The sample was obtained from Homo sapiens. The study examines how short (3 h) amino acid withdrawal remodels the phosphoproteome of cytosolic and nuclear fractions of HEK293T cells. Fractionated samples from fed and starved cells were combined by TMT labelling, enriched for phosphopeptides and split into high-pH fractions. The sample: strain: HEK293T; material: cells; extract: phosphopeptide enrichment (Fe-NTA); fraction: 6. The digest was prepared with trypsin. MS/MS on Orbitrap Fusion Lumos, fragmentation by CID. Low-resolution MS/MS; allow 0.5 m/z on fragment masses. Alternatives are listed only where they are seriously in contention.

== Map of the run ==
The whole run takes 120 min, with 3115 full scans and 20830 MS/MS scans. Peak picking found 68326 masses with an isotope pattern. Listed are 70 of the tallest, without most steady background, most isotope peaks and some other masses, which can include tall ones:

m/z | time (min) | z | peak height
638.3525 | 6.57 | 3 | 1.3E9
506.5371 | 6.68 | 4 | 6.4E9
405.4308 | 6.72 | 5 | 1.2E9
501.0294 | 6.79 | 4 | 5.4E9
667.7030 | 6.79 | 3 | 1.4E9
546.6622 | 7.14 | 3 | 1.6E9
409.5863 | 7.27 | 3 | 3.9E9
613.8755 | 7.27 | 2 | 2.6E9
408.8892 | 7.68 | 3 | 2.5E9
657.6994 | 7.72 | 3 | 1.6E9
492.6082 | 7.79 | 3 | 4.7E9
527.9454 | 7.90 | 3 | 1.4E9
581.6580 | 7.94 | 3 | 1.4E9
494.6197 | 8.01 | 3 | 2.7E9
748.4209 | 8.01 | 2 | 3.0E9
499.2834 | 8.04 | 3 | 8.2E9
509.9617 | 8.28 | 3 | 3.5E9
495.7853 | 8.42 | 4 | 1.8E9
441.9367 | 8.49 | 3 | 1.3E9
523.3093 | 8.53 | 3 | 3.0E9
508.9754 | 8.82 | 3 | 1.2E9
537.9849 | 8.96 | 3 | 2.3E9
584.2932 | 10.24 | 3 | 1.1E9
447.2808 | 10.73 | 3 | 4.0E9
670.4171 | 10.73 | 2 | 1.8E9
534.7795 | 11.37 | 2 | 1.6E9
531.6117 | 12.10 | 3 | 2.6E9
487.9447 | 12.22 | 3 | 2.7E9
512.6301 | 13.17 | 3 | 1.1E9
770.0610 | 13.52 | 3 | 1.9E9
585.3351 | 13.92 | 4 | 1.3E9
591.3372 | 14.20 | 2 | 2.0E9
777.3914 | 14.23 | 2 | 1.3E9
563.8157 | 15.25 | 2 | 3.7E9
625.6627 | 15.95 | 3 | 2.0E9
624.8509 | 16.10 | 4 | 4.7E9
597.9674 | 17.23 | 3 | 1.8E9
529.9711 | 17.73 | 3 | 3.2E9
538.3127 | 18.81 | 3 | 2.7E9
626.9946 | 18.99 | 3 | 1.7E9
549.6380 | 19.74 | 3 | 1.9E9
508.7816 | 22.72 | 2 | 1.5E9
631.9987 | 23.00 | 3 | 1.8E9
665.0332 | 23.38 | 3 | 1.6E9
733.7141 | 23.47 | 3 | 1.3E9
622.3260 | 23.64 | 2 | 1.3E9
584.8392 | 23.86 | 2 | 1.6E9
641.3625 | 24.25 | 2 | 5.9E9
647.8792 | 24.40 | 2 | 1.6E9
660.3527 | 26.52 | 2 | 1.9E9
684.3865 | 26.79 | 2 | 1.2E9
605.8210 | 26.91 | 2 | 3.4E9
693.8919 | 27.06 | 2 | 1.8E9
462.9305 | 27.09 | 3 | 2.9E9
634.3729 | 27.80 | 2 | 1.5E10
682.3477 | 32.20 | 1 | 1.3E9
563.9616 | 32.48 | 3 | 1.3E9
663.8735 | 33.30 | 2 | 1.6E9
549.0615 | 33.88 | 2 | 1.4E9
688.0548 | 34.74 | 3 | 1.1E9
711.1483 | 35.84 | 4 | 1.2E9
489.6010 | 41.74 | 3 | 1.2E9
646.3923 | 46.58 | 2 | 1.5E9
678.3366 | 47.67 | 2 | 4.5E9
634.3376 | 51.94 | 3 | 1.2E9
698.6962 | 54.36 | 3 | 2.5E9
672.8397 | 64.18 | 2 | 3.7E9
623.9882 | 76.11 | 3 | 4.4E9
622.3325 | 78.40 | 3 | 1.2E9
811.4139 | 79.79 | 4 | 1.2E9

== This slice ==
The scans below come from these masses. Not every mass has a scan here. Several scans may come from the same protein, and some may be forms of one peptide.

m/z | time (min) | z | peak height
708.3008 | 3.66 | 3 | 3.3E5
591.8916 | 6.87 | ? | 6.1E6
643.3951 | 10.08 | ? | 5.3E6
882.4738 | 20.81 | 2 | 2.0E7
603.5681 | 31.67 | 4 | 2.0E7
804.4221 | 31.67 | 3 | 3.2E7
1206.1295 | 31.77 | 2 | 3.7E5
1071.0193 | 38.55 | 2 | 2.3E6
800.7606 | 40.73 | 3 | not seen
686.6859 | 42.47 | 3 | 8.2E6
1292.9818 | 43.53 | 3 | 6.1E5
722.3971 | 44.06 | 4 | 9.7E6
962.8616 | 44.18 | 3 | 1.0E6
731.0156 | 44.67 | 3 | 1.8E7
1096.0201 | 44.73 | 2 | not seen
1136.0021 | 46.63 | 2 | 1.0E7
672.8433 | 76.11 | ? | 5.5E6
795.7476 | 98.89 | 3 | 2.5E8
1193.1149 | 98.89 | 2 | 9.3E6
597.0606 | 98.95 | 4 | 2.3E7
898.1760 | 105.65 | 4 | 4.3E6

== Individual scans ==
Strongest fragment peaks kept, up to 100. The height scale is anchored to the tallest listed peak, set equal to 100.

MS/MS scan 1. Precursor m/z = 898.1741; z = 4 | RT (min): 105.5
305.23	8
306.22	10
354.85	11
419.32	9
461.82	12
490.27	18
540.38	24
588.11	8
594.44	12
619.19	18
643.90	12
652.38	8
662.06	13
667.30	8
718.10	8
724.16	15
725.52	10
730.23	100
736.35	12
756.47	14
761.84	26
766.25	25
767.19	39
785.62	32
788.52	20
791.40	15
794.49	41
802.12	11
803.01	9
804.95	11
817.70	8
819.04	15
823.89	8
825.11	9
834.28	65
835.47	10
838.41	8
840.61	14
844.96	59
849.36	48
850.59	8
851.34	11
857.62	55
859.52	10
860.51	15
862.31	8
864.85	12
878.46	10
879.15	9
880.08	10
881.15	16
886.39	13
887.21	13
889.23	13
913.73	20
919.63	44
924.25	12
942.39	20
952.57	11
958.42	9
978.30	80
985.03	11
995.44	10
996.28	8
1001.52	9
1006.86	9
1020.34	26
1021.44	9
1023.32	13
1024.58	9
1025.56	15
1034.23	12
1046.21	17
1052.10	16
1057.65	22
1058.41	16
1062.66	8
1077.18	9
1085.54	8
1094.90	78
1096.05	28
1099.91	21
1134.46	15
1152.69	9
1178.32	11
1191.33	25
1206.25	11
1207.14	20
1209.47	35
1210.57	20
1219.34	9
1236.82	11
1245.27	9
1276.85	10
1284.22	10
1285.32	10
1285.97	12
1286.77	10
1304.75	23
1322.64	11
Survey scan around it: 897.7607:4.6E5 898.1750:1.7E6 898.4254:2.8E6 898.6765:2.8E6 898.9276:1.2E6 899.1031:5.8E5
Top candidate: (+229.16)-SPGS(+79.97)PVGEGTGS(+79.97)PPK(+229.16)WQIGEQEFEALMR (moderate, 70%) / (+229.16)-S(+79.97)PGSPVGEGTGS(+79.97)PPK(+229.16)WQIGEQEFEALMR (very weak, 15%) / (+229.16)-SPGS(+79.97)PVGEGT(+79.97)GSPPK(+229.16)WQIGEQEFEALMR (very weak, 10%)
The site of the modification is ambiguous.
Assigned peaks, assuming the first:
306.22	y2
419.32	y3
490.27	y4
619.19	y5
730.23	y16^3
736.35	b6-H3PO4
766.25	y6
785.62	y17^3
834.28	b6
835.47	b6 isotope
857.62	y20^3
919.63	y22^3
1020.34	b8
1023.32	y8
1046.21	y15^2
1085.54	b17-H3PO4^2 or y16-H2O^2
1094.90	y16^2
1134.46	b17^2 or y9-H2O
1178.32	b10 or y17^2
1209.47	y10
1210.57	y10 isotope
1284.22	b20^2
1322.64	y11

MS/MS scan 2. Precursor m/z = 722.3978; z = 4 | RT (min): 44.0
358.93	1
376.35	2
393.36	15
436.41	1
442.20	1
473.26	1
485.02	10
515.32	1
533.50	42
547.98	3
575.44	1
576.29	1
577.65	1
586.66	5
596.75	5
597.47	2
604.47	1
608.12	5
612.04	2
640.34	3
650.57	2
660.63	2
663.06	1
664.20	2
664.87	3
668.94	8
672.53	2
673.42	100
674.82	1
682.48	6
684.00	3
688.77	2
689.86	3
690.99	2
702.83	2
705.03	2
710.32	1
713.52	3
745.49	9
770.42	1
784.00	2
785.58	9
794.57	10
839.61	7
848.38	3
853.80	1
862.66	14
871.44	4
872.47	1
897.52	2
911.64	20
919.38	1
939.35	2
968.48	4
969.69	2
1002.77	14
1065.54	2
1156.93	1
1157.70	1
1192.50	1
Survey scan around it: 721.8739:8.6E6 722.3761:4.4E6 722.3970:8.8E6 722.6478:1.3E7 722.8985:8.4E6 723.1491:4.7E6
Top candidate: (+229.16)-EK(+229.16)S(+79.97)PPDQPAVPHPPPSTPIK(+229.16) (very strong, 99%)
Assigned peaks:
376.35	y1
393.36	b3-H3PO4^2
533.50	y8^2
547.98	b6-H3PO4^2
596.75	b6^2
612.04	b7-H3PO4^2
668.94	y17^3
745.49	b10-H3PO4^2
785.58	b10-H2O^2 or b3-H3PO4
794.57	b10^2
862.66	b12-H3PO4^2
871.44	y6
872.47	y6 isotope
911.64	b12^2
968.48	y7
1002.77	y17^2

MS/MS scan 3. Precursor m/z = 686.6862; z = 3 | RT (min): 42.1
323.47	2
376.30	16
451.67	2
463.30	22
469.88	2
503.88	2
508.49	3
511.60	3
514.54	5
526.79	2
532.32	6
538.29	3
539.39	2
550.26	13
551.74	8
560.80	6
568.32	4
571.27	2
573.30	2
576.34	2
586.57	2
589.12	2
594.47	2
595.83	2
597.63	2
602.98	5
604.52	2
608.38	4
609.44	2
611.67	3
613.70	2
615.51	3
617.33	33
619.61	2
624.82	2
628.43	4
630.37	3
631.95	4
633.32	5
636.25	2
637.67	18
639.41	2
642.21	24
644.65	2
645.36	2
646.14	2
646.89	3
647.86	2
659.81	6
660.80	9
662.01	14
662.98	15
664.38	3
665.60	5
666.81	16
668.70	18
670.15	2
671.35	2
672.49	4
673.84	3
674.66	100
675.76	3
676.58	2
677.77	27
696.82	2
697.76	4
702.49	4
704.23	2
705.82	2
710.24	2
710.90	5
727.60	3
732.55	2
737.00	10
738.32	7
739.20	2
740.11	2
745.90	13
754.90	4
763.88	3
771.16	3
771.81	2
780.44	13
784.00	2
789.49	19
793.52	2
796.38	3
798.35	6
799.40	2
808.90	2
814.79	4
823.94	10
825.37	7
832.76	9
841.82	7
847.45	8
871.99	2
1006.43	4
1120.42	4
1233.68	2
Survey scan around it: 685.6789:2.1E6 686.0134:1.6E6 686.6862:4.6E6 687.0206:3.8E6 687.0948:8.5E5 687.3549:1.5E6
Top candidate: (+229.16)-SNTPS(+79.97)PLNLSSTSSK(+229.16) (strong, 90%) / (+229.16)-SNT(+79.97)PSPLNLSSTSSK(+229.16) (very weak, 10%)
The site of the modification is ambiguous.
Assigned peaks, assuming the first:
376.30	y1
463.30	y2
469.88	y7^2
550.26	y3
568.32	b9-H3PO4^2
617.33	b9^2
631.95	y10^2
633.32	y4-H2O
660.80	b10^2
666.81	y11-H3PO4^2
704.23	b11^2
738.32	y5
739.20	y5 isotope
745.90	b12-H2O^2
763.88	y12^2
789.49	b13-H2O^2
796.38	b5
798.35	b13^2
825.37	y6
832.76	b14-H2O^2
841.82	b14^2
1006.43	b7
1120.42	b8

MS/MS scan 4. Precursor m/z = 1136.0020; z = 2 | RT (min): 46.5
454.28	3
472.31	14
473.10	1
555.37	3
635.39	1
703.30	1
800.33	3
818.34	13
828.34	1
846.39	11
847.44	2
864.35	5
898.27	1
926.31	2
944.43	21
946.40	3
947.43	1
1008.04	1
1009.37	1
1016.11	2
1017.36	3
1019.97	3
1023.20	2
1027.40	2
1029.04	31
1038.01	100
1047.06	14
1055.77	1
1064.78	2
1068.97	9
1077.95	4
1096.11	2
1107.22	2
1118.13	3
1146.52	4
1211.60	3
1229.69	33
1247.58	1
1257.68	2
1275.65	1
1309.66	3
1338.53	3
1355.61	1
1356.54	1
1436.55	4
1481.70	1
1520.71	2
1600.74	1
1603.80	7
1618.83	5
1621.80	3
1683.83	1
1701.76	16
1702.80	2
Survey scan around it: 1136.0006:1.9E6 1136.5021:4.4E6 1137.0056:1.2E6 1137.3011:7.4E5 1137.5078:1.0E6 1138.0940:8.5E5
Top candidate: (+229.16)-LSSWDQAET(+79.97)PGHT(+79.97)PSLR (weak, 60%) / (+229.16)-LSSWDQAET(+79.97)PGHTPS(+79.97)LR (very weak, 35%)
The site of the modification is ambiguous.
Assigned peaks, assuming the first:
454.28	y4-H2O
472.31	y4
555.37	y5-H3PO4
800.33	b5-H2O
818.34	b5
846.39	y8-H3PO4
926.31	y8-H2O
944.43	y8
946.40	b6
947.43	b6 isotope
1017.36	b7
1027.40	y9-H3PO4
1146.52	b8
1229.69	b9-H3PO4
1309.66	b9-H2O
1355.61	y12-H3PO4
1356.54	y12-H3PO4 isotope
1436.55	y12-NH3
1481.70	b11
1520.71	b12-H3PO4
1618.83	b12
1701.76	b13-H3PO4
1702.80	b13-H3PO4 isotope

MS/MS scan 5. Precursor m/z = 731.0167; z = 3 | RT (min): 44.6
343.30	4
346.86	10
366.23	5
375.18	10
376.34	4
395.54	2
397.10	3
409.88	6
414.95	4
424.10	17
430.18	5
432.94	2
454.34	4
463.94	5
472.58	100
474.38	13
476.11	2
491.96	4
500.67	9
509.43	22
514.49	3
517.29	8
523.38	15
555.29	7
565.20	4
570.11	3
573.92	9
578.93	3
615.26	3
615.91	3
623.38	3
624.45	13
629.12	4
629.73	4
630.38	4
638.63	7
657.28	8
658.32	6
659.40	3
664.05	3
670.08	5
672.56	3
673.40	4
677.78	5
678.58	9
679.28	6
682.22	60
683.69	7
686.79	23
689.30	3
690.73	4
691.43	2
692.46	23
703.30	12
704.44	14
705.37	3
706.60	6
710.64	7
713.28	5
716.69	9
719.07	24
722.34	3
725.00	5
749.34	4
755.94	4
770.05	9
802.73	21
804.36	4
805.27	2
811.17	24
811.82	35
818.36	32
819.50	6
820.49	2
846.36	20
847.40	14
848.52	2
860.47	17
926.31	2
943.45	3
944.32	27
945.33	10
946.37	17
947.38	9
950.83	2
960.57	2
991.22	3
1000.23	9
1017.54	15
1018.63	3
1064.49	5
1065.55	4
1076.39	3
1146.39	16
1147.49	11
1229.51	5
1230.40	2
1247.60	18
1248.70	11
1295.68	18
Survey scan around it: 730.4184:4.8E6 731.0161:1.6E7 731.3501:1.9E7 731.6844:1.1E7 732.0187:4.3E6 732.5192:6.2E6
Top candidate: (+229.16)-LSSWDQAETPGHT(+79.97)PSLR (moderate, 80%) / (+229.16)-LSSWDQAETPGHTPS(+79.97)LR (very weak, 20%)
The site of the modification is ambiguous.
Assigned peaks, assuming the first:
346.86	y6-H3PO4^2
375.18	y3
376.34	y3 isotope
424.10	y7^2 or y8-H3PO4^2
430.18	b2
472.58	y8^2
474.38	y9-H3PO4^2
509.43	b7^2
517.29	b3
523.38	y9^2
555.29	y5-H3PO4
573.92	b8^2
623.38	y11^2
624.45	b9^2
692.46	b11-H2O^2 or y6-H3PO4
703.30	b4
749.34	y7-H3PO4
770.05	b12^2
811.82	b13-H3PO4^2
818.36	b5
819.50	b5 isotope
846.36	y8-H3PO4
860.47	b13^2
944.32	y8
945.33	y8 isotope
946.37	b6
947.38	b6 isotope
1017.54	b7
1018.63	b7 isotope
1076.39	y10-H3PO4
1146.39	b8
1147.49	b8 isotope
1247.60	b9
1248.70	b9 isotope

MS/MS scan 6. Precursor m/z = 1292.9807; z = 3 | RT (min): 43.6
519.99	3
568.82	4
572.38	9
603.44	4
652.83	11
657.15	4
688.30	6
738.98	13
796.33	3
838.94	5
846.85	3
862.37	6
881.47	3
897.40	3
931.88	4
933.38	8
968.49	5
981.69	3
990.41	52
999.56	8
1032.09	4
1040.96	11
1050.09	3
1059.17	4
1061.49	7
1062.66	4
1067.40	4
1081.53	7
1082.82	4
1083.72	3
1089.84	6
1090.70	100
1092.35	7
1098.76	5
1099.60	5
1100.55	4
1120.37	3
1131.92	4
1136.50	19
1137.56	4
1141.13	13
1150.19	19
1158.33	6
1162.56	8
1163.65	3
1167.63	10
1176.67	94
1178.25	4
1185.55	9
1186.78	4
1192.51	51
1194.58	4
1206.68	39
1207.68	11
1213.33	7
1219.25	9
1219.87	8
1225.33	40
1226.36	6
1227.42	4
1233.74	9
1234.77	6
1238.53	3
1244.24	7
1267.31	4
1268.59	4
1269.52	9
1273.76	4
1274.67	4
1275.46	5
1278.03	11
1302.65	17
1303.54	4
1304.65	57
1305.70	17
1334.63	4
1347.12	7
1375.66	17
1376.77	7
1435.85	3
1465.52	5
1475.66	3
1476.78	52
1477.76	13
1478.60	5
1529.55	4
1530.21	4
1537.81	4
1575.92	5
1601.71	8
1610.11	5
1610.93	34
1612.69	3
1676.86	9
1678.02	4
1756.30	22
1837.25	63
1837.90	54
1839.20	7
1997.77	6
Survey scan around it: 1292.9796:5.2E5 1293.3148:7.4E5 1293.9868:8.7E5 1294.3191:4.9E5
Top candidate: no peptide assigned

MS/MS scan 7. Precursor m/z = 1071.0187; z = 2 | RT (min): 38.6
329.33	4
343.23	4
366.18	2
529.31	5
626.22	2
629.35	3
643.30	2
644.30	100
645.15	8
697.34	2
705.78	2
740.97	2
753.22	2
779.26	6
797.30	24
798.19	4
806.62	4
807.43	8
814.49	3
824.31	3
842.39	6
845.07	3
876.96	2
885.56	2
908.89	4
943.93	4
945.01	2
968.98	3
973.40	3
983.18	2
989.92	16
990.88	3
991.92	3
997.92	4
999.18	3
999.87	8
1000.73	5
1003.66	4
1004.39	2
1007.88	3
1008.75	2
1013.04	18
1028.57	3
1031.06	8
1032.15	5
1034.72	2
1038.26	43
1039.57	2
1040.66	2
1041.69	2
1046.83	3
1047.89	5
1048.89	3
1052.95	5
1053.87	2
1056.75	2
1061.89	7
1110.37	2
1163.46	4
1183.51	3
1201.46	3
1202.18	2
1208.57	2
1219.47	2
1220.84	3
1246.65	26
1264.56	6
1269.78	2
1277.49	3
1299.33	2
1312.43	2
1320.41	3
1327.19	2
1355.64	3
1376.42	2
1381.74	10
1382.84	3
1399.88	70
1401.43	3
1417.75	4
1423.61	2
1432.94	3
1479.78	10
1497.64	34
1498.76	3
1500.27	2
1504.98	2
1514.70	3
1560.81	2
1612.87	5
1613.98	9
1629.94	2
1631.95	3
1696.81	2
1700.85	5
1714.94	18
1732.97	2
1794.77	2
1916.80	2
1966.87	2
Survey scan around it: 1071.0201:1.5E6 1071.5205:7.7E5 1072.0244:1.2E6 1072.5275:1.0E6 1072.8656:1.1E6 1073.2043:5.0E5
Top candidate: (+229.16)-IWDPTPSHTPAGAAT(+79.97)PGR (weak, 55%) / (+229.16)-IWDPTPSHT(+79.97)PAGAATPGR (weak, 40%)
The site of the modification is ambiguous.
Assigned peaks, assuming the first:
343.23	b1
529.31	b2
626.22	b3-H2O
644.30	b3
645.15	b3 isotope
779.26	y9-H3PO4
814.49	a5
824.31	b5-H2O
842.39	b5
1163.46	b8
1201.46	y13-H3PO4
1246.65	b9-H2O
1264.56	b9
1497.64	y15
1498.76	y15 isotope
1514.70	y16-H3PO4
1560.81	b13
1700.85	y17-H3PO4
1714.94	b15-H3PO4
1794.77	b15-H2O
1966.87	b17

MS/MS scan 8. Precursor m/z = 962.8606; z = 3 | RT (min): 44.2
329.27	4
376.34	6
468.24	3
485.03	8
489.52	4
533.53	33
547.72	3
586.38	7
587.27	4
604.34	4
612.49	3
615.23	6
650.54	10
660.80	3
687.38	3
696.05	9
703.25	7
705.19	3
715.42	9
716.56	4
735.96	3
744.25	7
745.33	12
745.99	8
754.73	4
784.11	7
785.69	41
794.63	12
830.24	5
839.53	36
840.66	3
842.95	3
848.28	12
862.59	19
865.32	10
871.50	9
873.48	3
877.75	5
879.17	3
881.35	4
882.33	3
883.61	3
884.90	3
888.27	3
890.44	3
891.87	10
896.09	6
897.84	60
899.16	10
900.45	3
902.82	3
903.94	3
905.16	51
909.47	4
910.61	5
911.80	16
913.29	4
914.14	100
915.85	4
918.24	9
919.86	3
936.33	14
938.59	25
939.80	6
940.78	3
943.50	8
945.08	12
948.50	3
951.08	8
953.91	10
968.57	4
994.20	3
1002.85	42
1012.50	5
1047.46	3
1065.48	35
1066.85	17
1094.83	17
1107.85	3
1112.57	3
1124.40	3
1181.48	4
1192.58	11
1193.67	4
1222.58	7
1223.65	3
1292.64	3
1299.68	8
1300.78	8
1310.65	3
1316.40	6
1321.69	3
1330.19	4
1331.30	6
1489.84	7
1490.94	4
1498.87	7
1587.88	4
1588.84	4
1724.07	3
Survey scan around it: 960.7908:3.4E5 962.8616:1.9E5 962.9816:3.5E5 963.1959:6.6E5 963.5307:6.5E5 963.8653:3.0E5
Same neutral mass as scan 2, at another charge and at about the same time. Recurring here: that scan's b10^2, b12^2, y1, y6, y7, y8^2 and y17^2.
Top candidate: (+229.16)-EK(+229.16)S(+79.97)PPDQPAVPHPPPSTPIK(+229.16) (very strong, 99%)
Assigned peaks:
376.34	y1
489.52	y2
533.53	y8^2
547.72	b6-H3PO4^2
586.38	y3
650.54	y10^2
687.38	y4
696.05	b9-H3PO4^2
745.33	b10-H3PO4^2 or b9^2
784.11	y13^2
785.69	b10-H2O^2 or b3-H3PO4
794.63	b10^2
842.95	b11^2
848.28	y14^2
862.59	b12-H3PO4^2
865.32	b3-H2O
871.50	y6
883.61	b3
905.16	y15^2
911.80	b12^2
945.08	y16-H2O^2
951.08	b13-H2O^2
953.91	y16^2
968.57	y7
1002.85	y17^2
1065.48	y8
1192.58	b6
1193.67	b6 isotope
1222.58	b7-H3PO4
1223.65	b7-H3PO4 isotope
1299.68	y10
1300.78	y10 isotope
1489.84	b10-H3PO4
1490.94	b10-H3PO4 isotope
1587.88	b10
1588.84	b10 isotope
1724.07	b12-H3PO4

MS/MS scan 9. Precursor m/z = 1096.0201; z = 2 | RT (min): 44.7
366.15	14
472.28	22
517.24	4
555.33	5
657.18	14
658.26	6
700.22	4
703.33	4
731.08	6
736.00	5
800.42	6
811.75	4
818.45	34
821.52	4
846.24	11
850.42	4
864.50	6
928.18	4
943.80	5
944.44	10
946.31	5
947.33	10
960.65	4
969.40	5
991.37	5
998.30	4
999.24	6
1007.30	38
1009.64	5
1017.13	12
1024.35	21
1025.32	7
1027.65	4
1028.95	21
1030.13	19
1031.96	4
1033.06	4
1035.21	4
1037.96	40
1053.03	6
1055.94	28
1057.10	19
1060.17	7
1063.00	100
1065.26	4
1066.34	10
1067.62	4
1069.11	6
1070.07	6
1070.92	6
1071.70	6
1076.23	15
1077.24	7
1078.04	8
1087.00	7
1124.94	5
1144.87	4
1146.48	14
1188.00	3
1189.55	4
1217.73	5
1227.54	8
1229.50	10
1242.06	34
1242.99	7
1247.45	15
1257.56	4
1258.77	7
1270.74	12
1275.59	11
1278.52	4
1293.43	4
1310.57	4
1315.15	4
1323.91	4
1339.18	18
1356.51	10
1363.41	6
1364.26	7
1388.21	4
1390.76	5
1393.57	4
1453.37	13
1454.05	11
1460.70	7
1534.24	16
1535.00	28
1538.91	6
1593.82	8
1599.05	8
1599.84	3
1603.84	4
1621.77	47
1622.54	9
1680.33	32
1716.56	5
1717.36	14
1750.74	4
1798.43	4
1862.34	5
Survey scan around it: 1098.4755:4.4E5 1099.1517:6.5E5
Top candidate: (+229.16)-LSSWDQAETPGHT(+79.97)PSLR (very strong, 98%)
Assigned peaks:
472.28	y4
517.24	b3
555.33	y5-H3PO4
703.33	b4
800.42	b5-H2O
818.45	b5
846.24	y8-H3PO4
944.44	y8
946.31	b6
947.33	y9-H3PO4
1076.23	y10-H3PO4
1077.24	y10-H3PO4 isotope
1087.00	p-H2O^2
1146.48	b8
1227.54	y11-H2O
1229.50	b9-H2O
1247.45	b9
1275.59	y12-H3PO4
1356.51	y12-NH3
1390.76	y13-H3PO4
1621.77	b13-H3PO4
1750.74	y16-H3PO4

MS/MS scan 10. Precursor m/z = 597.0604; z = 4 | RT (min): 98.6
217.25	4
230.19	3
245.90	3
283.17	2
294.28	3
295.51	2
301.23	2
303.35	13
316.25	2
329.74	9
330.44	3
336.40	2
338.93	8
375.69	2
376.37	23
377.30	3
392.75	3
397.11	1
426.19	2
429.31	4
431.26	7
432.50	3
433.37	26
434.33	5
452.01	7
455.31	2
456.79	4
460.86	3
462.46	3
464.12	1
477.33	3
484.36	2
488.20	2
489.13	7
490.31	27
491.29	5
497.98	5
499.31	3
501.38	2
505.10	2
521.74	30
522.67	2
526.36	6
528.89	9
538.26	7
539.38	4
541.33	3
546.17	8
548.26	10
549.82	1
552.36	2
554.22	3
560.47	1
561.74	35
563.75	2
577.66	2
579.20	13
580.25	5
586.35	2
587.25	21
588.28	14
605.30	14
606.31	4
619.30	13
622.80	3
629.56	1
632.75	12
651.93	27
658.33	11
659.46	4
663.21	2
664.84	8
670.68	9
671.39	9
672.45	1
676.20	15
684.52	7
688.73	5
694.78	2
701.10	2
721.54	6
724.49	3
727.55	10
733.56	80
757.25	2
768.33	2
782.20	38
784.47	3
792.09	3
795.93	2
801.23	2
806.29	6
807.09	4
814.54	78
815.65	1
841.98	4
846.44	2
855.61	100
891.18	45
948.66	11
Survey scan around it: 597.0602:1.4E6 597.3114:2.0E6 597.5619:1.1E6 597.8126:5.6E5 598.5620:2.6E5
Top candidate: (+229.16)-TMIIS(+79.97)PERLDPFADGGK(+229.16) (strong, 95%)
Assigned peaks:
303.35	y4^2 or a1
338.93	y5^2
376.37	y1
377.30	y1 isotope
433.37	y2
490.31	y3
491.29	y3 isotope
605.30	y4
606.31	y4 isotope
619.30	b8^2
658.33	y5-H2O
676.20	b9^2 or y5
684.52	b10-H3PO4^2
733.56	b10^2
782.20	b11^2
841.98	b13-H3PO4^2
855.61	b12^2 or b5
891.18	b13^2
948.66	b14^2

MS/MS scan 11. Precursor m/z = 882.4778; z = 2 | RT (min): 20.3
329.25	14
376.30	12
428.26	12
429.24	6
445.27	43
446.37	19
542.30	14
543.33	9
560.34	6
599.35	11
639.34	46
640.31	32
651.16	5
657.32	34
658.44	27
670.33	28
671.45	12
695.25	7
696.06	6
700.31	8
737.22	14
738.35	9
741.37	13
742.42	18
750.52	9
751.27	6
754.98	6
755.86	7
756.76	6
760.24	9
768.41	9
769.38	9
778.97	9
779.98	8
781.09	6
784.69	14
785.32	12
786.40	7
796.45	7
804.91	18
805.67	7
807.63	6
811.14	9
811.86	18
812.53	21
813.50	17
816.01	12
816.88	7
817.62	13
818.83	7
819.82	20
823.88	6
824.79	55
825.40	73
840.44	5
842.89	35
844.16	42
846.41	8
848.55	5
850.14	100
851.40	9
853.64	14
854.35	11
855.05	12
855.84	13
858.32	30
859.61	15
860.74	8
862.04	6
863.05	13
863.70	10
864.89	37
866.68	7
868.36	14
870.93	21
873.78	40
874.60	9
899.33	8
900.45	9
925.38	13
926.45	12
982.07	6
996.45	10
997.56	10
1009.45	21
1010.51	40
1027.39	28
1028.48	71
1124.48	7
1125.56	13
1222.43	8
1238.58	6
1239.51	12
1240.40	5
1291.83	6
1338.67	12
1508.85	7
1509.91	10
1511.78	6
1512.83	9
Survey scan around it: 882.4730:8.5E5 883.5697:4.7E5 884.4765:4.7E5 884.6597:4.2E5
Top candidate: (+229.16)-VVNGAAASQPPS(+79.97)K(+229.16) (moderate, 65%) / (+229.16)-VVNGAAAS(+79.97)QPPSK(+229.16) (very weak, 35%)
The site of the modification is ambiguous.
Assigned peaks, assuming the first:
329.25	b1
376.30	y1
428.26	b2
445.27	y2-H3PO4
542.30	b3 or y3-H3PO4
599.35	b4
639.34	y4-H3PO4
670.33	b5
671.45	b5 isotope
737.22	y4
741.37	b6
812.53	b7
854.35	y6-H3PO4
873.78	p-H2O^2
899.33	b8
925.38	y7-H3PO4
996.45	y8-H3PO4
1009.45	b9-H2O
1010.51	b9-NH3
1027.39	b9
1222.43	y10
1238.58	y11-H3PO4

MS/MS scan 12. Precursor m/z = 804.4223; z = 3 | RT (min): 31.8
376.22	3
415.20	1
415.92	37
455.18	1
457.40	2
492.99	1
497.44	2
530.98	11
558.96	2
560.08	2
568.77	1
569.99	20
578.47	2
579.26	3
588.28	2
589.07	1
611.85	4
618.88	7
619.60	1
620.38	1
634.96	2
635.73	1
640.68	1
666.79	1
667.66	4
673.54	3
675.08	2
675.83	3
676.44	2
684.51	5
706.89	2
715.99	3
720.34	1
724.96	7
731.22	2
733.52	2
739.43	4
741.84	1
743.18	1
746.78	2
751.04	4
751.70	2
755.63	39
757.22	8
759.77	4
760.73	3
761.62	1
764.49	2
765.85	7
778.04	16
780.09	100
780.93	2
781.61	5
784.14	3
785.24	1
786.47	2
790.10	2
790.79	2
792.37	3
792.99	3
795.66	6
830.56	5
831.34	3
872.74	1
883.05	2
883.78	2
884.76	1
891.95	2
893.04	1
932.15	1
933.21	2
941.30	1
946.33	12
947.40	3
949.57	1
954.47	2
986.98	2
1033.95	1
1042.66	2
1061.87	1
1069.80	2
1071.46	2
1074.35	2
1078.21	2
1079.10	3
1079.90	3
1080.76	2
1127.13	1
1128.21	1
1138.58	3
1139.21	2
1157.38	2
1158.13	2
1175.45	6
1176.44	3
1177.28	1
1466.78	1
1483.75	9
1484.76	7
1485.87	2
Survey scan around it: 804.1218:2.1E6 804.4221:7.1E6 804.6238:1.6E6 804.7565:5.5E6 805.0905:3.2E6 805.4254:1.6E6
Top candidate: (+229.16)-WDQTADQTPGAT(+79.97)PK(+229.16)K(+229.16) (very strong, 99%)
Assigned peaks:
376.22	y1
415.92	y3^2 or b1
457.40	y4-H3PO4^2
530.98	b2
569.99	y7-H3PO4^2
618.88	y7^2
684.51	y9-H3PO4^2
830.56	y3
891.95	y13-H3PO4^2
946.33	b6
947.40	b6 isotope
1074.35	b7
1138.58	y7-H3PO4
1175.45	b8
1176.44	b8 isotope
1483.75	b12-H3PO4
1484.76	b12-H3PO4 isotope

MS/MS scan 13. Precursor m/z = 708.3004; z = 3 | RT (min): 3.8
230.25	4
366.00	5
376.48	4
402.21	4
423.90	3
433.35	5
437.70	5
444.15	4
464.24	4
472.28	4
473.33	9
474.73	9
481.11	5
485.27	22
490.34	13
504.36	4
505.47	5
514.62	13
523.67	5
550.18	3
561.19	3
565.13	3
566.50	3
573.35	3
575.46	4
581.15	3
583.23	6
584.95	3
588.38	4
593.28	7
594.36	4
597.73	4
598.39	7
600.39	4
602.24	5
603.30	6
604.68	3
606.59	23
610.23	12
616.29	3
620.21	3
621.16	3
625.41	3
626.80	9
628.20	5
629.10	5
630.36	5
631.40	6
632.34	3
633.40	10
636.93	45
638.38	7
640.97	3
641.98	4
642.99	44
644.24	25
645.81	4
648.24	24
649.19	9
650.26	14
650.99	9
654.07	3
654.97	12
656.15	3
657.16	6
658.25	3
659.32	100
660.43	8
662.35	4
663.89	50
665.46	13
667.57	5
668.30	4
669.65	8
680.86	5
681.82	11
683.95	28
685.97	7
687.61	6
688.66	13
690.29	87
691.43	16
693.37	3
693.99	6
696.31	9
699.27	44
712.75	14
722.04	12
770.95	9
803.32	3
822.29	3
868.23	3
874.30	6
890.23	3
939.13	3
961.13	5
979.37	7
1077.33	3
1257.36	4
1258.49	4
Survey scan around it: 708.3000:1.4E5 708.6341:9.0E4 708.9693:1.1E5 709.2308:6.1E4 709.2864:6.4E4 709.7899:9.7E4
Top candidate: (+229.16)-GDT(+79.97)PGHATPGHGGAT(+79.97)SSAR (weak, 40%) / (+229.16)-GDT(+79.97)PGHATPGHGGATSS(+79.97)AR (very weak, 30%) / (+229.16)-GDT(+79.97)PGHATPGHGGATS(+79.97)SAR (very weak, 20%)
The site of the modification is ambiguous.
Assigned peaks, assuming the first:
473.33	b7^2
474.73	b8-H3PO4^2
485.27	b3-H3PO4
490.34	y11-H3PO4^2
620.21	b11-H3PO4^2
625.41	y13^2
626.80	b17^3
631.40	y7-H3PO4
669.65	b11^2
693.99	y14^2
712.75	b14-H3PO4^2
722.04	y16-H3PO4^2 or y15^2
770.95	y16^2
803.32	b15-H3PO4^2
874.30	b6
1077.33	y11

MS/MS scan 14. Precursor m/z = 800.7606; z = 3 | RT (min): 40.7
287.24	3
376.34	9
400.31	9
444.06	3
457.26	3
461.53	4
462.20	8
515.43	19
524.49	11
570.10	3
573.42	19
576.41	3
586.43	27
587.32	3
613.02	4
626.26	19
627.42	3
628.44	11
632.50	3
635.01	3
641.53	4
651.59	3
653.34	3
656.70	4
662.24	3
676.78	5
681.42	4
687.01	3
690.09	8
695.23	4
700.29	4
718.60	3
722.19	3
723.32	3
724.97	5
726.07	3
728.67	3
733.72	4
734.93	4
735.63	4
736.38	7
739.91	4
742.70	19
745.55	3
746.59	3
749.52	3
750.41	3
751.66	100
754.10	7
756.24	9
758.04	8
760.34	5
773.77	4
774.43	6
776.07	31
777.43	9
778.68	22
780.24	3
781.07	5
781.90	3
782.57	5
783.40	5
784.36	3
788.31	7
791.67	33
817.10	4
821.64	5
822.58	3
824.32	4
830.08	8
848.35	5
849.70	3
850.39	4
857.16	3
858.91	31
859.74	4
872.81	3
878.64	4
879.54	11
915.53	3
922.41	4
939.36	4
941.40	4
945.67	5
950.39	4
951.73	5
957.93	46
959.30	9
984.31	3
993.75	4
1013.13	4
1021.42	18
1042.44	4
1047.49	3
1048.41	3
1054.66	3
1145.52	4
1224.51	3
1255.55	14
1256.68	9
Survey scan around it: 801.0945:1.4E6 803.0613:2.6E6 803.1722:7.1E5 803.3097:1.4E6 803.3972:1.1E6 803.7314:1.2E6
Top candidate: (+229.16)-SPPDQPAVPHPPPST(+79.97)PIK(+229.16) (strong, 90%) / (+229.16)-SPPDQPAVPHPPPS(+79.97)TPIK(+229.16) (very weak, 10%)
The site of the modification is ambiguous.
Assigned peaks, assuming the first:
376.34	y1
573.42	y8^2
586.43	y3
587.32	y3 isotope
626.26	b4
627.42	b4 isotope
628.44	b10^2
756.24	y5-H3PO4
858.91	b15-H3PO4^2
922.41	b7
1021.42	b8
1047.49	y8-H3PO4
1145.52	y8
1255.55	b10
1256.68	b10 isotope

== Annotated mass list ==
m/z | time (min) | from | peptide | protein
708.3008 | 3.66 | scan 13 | (+229.16)-GDT(+79.97)PGHATPGHGGAT(+79.97)SSAR (site uncertain) | SF3B1
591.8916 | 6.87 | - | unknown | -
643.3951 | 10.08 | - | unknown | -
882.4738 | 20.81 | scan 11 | (+229.16)-VVNGAAASQPPS(+79.97)K(+229.16) (site uncertain) | SF3B1
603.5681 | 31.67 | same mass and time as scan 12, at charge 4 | (+229.16)-WDQTADQTPGAT(+79.97)PK(+229.16)K(+229.16) | SF3B1
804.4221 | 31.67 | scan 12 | (+229.16)-WDQTADQTPGAT(+79.97)PK(+229.16)K(+229.16) | SF3B1
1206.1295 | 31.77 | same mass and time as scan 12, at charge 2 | (+229.16)-WDQTADQTPGAT(+79.97)PK(+229.16)K(+229.16) | SF3B1
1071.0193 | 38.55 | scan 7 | (+229.16)-IWDPTPSHTPAGAAT(+79.97)PGR (site uncertain) | SF3B1
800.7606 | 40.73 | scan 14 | (+229.16)-SPPDQPAVPHPPPST(+79.97)PIK(+229.16) (site uncertain) | ADD1
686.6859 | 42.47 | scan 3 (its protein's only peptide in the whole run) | (+229.16)-SNTPS(+79.97)PLNLSSTSSK(+229.16) (site uncertain) | ZEB2 (rests on one peptide)
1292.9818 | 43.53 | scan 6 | unknown | -
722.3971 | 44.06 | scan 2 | (+229.16)-EK(+229.16)S(+79.97)PPDQPAVPHPPPSTPIK(+229.16) | ADD1
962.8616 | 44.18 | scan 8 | (+229.16)-EK(+229.16)S(+79.97)PPDQPAVPHPPPSTPIK(+229.16) | ADD1
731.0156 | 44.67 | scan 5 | (+229.16)-LSSWDQAETPGHT(+79.97)PSLR (site uncertain) | SF3B1
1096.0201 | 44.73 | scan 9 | (+229.16)-LSSWDQAETPGHT(+79.97)PSLR | SF3B1
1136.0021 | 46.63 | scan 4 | (+229.16)-LSSWDQAET(+79.97)PGHT(+79.97)PSLR (site uncertain) | SF3B1
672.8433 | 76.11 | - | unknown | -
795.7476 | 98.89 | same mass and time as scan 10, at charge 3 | (+229.16)-TMIIS(+79.97)PERLDPFADGGK(+229.16) | SF3B1
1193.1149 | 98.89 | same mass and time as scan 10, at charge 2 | (+229.16)-TMIIS(+79.97)PERLDPFADGGK(+229.16) | SF3B1
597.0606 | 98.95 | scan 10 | (+229.16)-TMIIS(+79.97)PERLDPFADGGK(+229.16) | SF3B1
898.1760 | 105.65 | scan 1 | (+229.16)-SPGS(+79.97)PVGEGTGS(+79.97)PPK(+229.16)WQIGEQEFEALMR (site uncertain) | ADD1

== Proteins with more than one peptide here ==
- Scans 1, 2, 8 and 14: 3 peptides of Alpha-adducin (ADD1, P35611). These scans cover residues 355-382 and 598-617 of its 737 residues.
- Scans 4, 5, 7, 9, 10, 11, 12 and 13: 6 peptides of Splicing factor 3B subunit 1 (SF3B1, O75533). These scans cover residues 125-141, 183-195, 200-231 and 253-289 of its 1304 residues.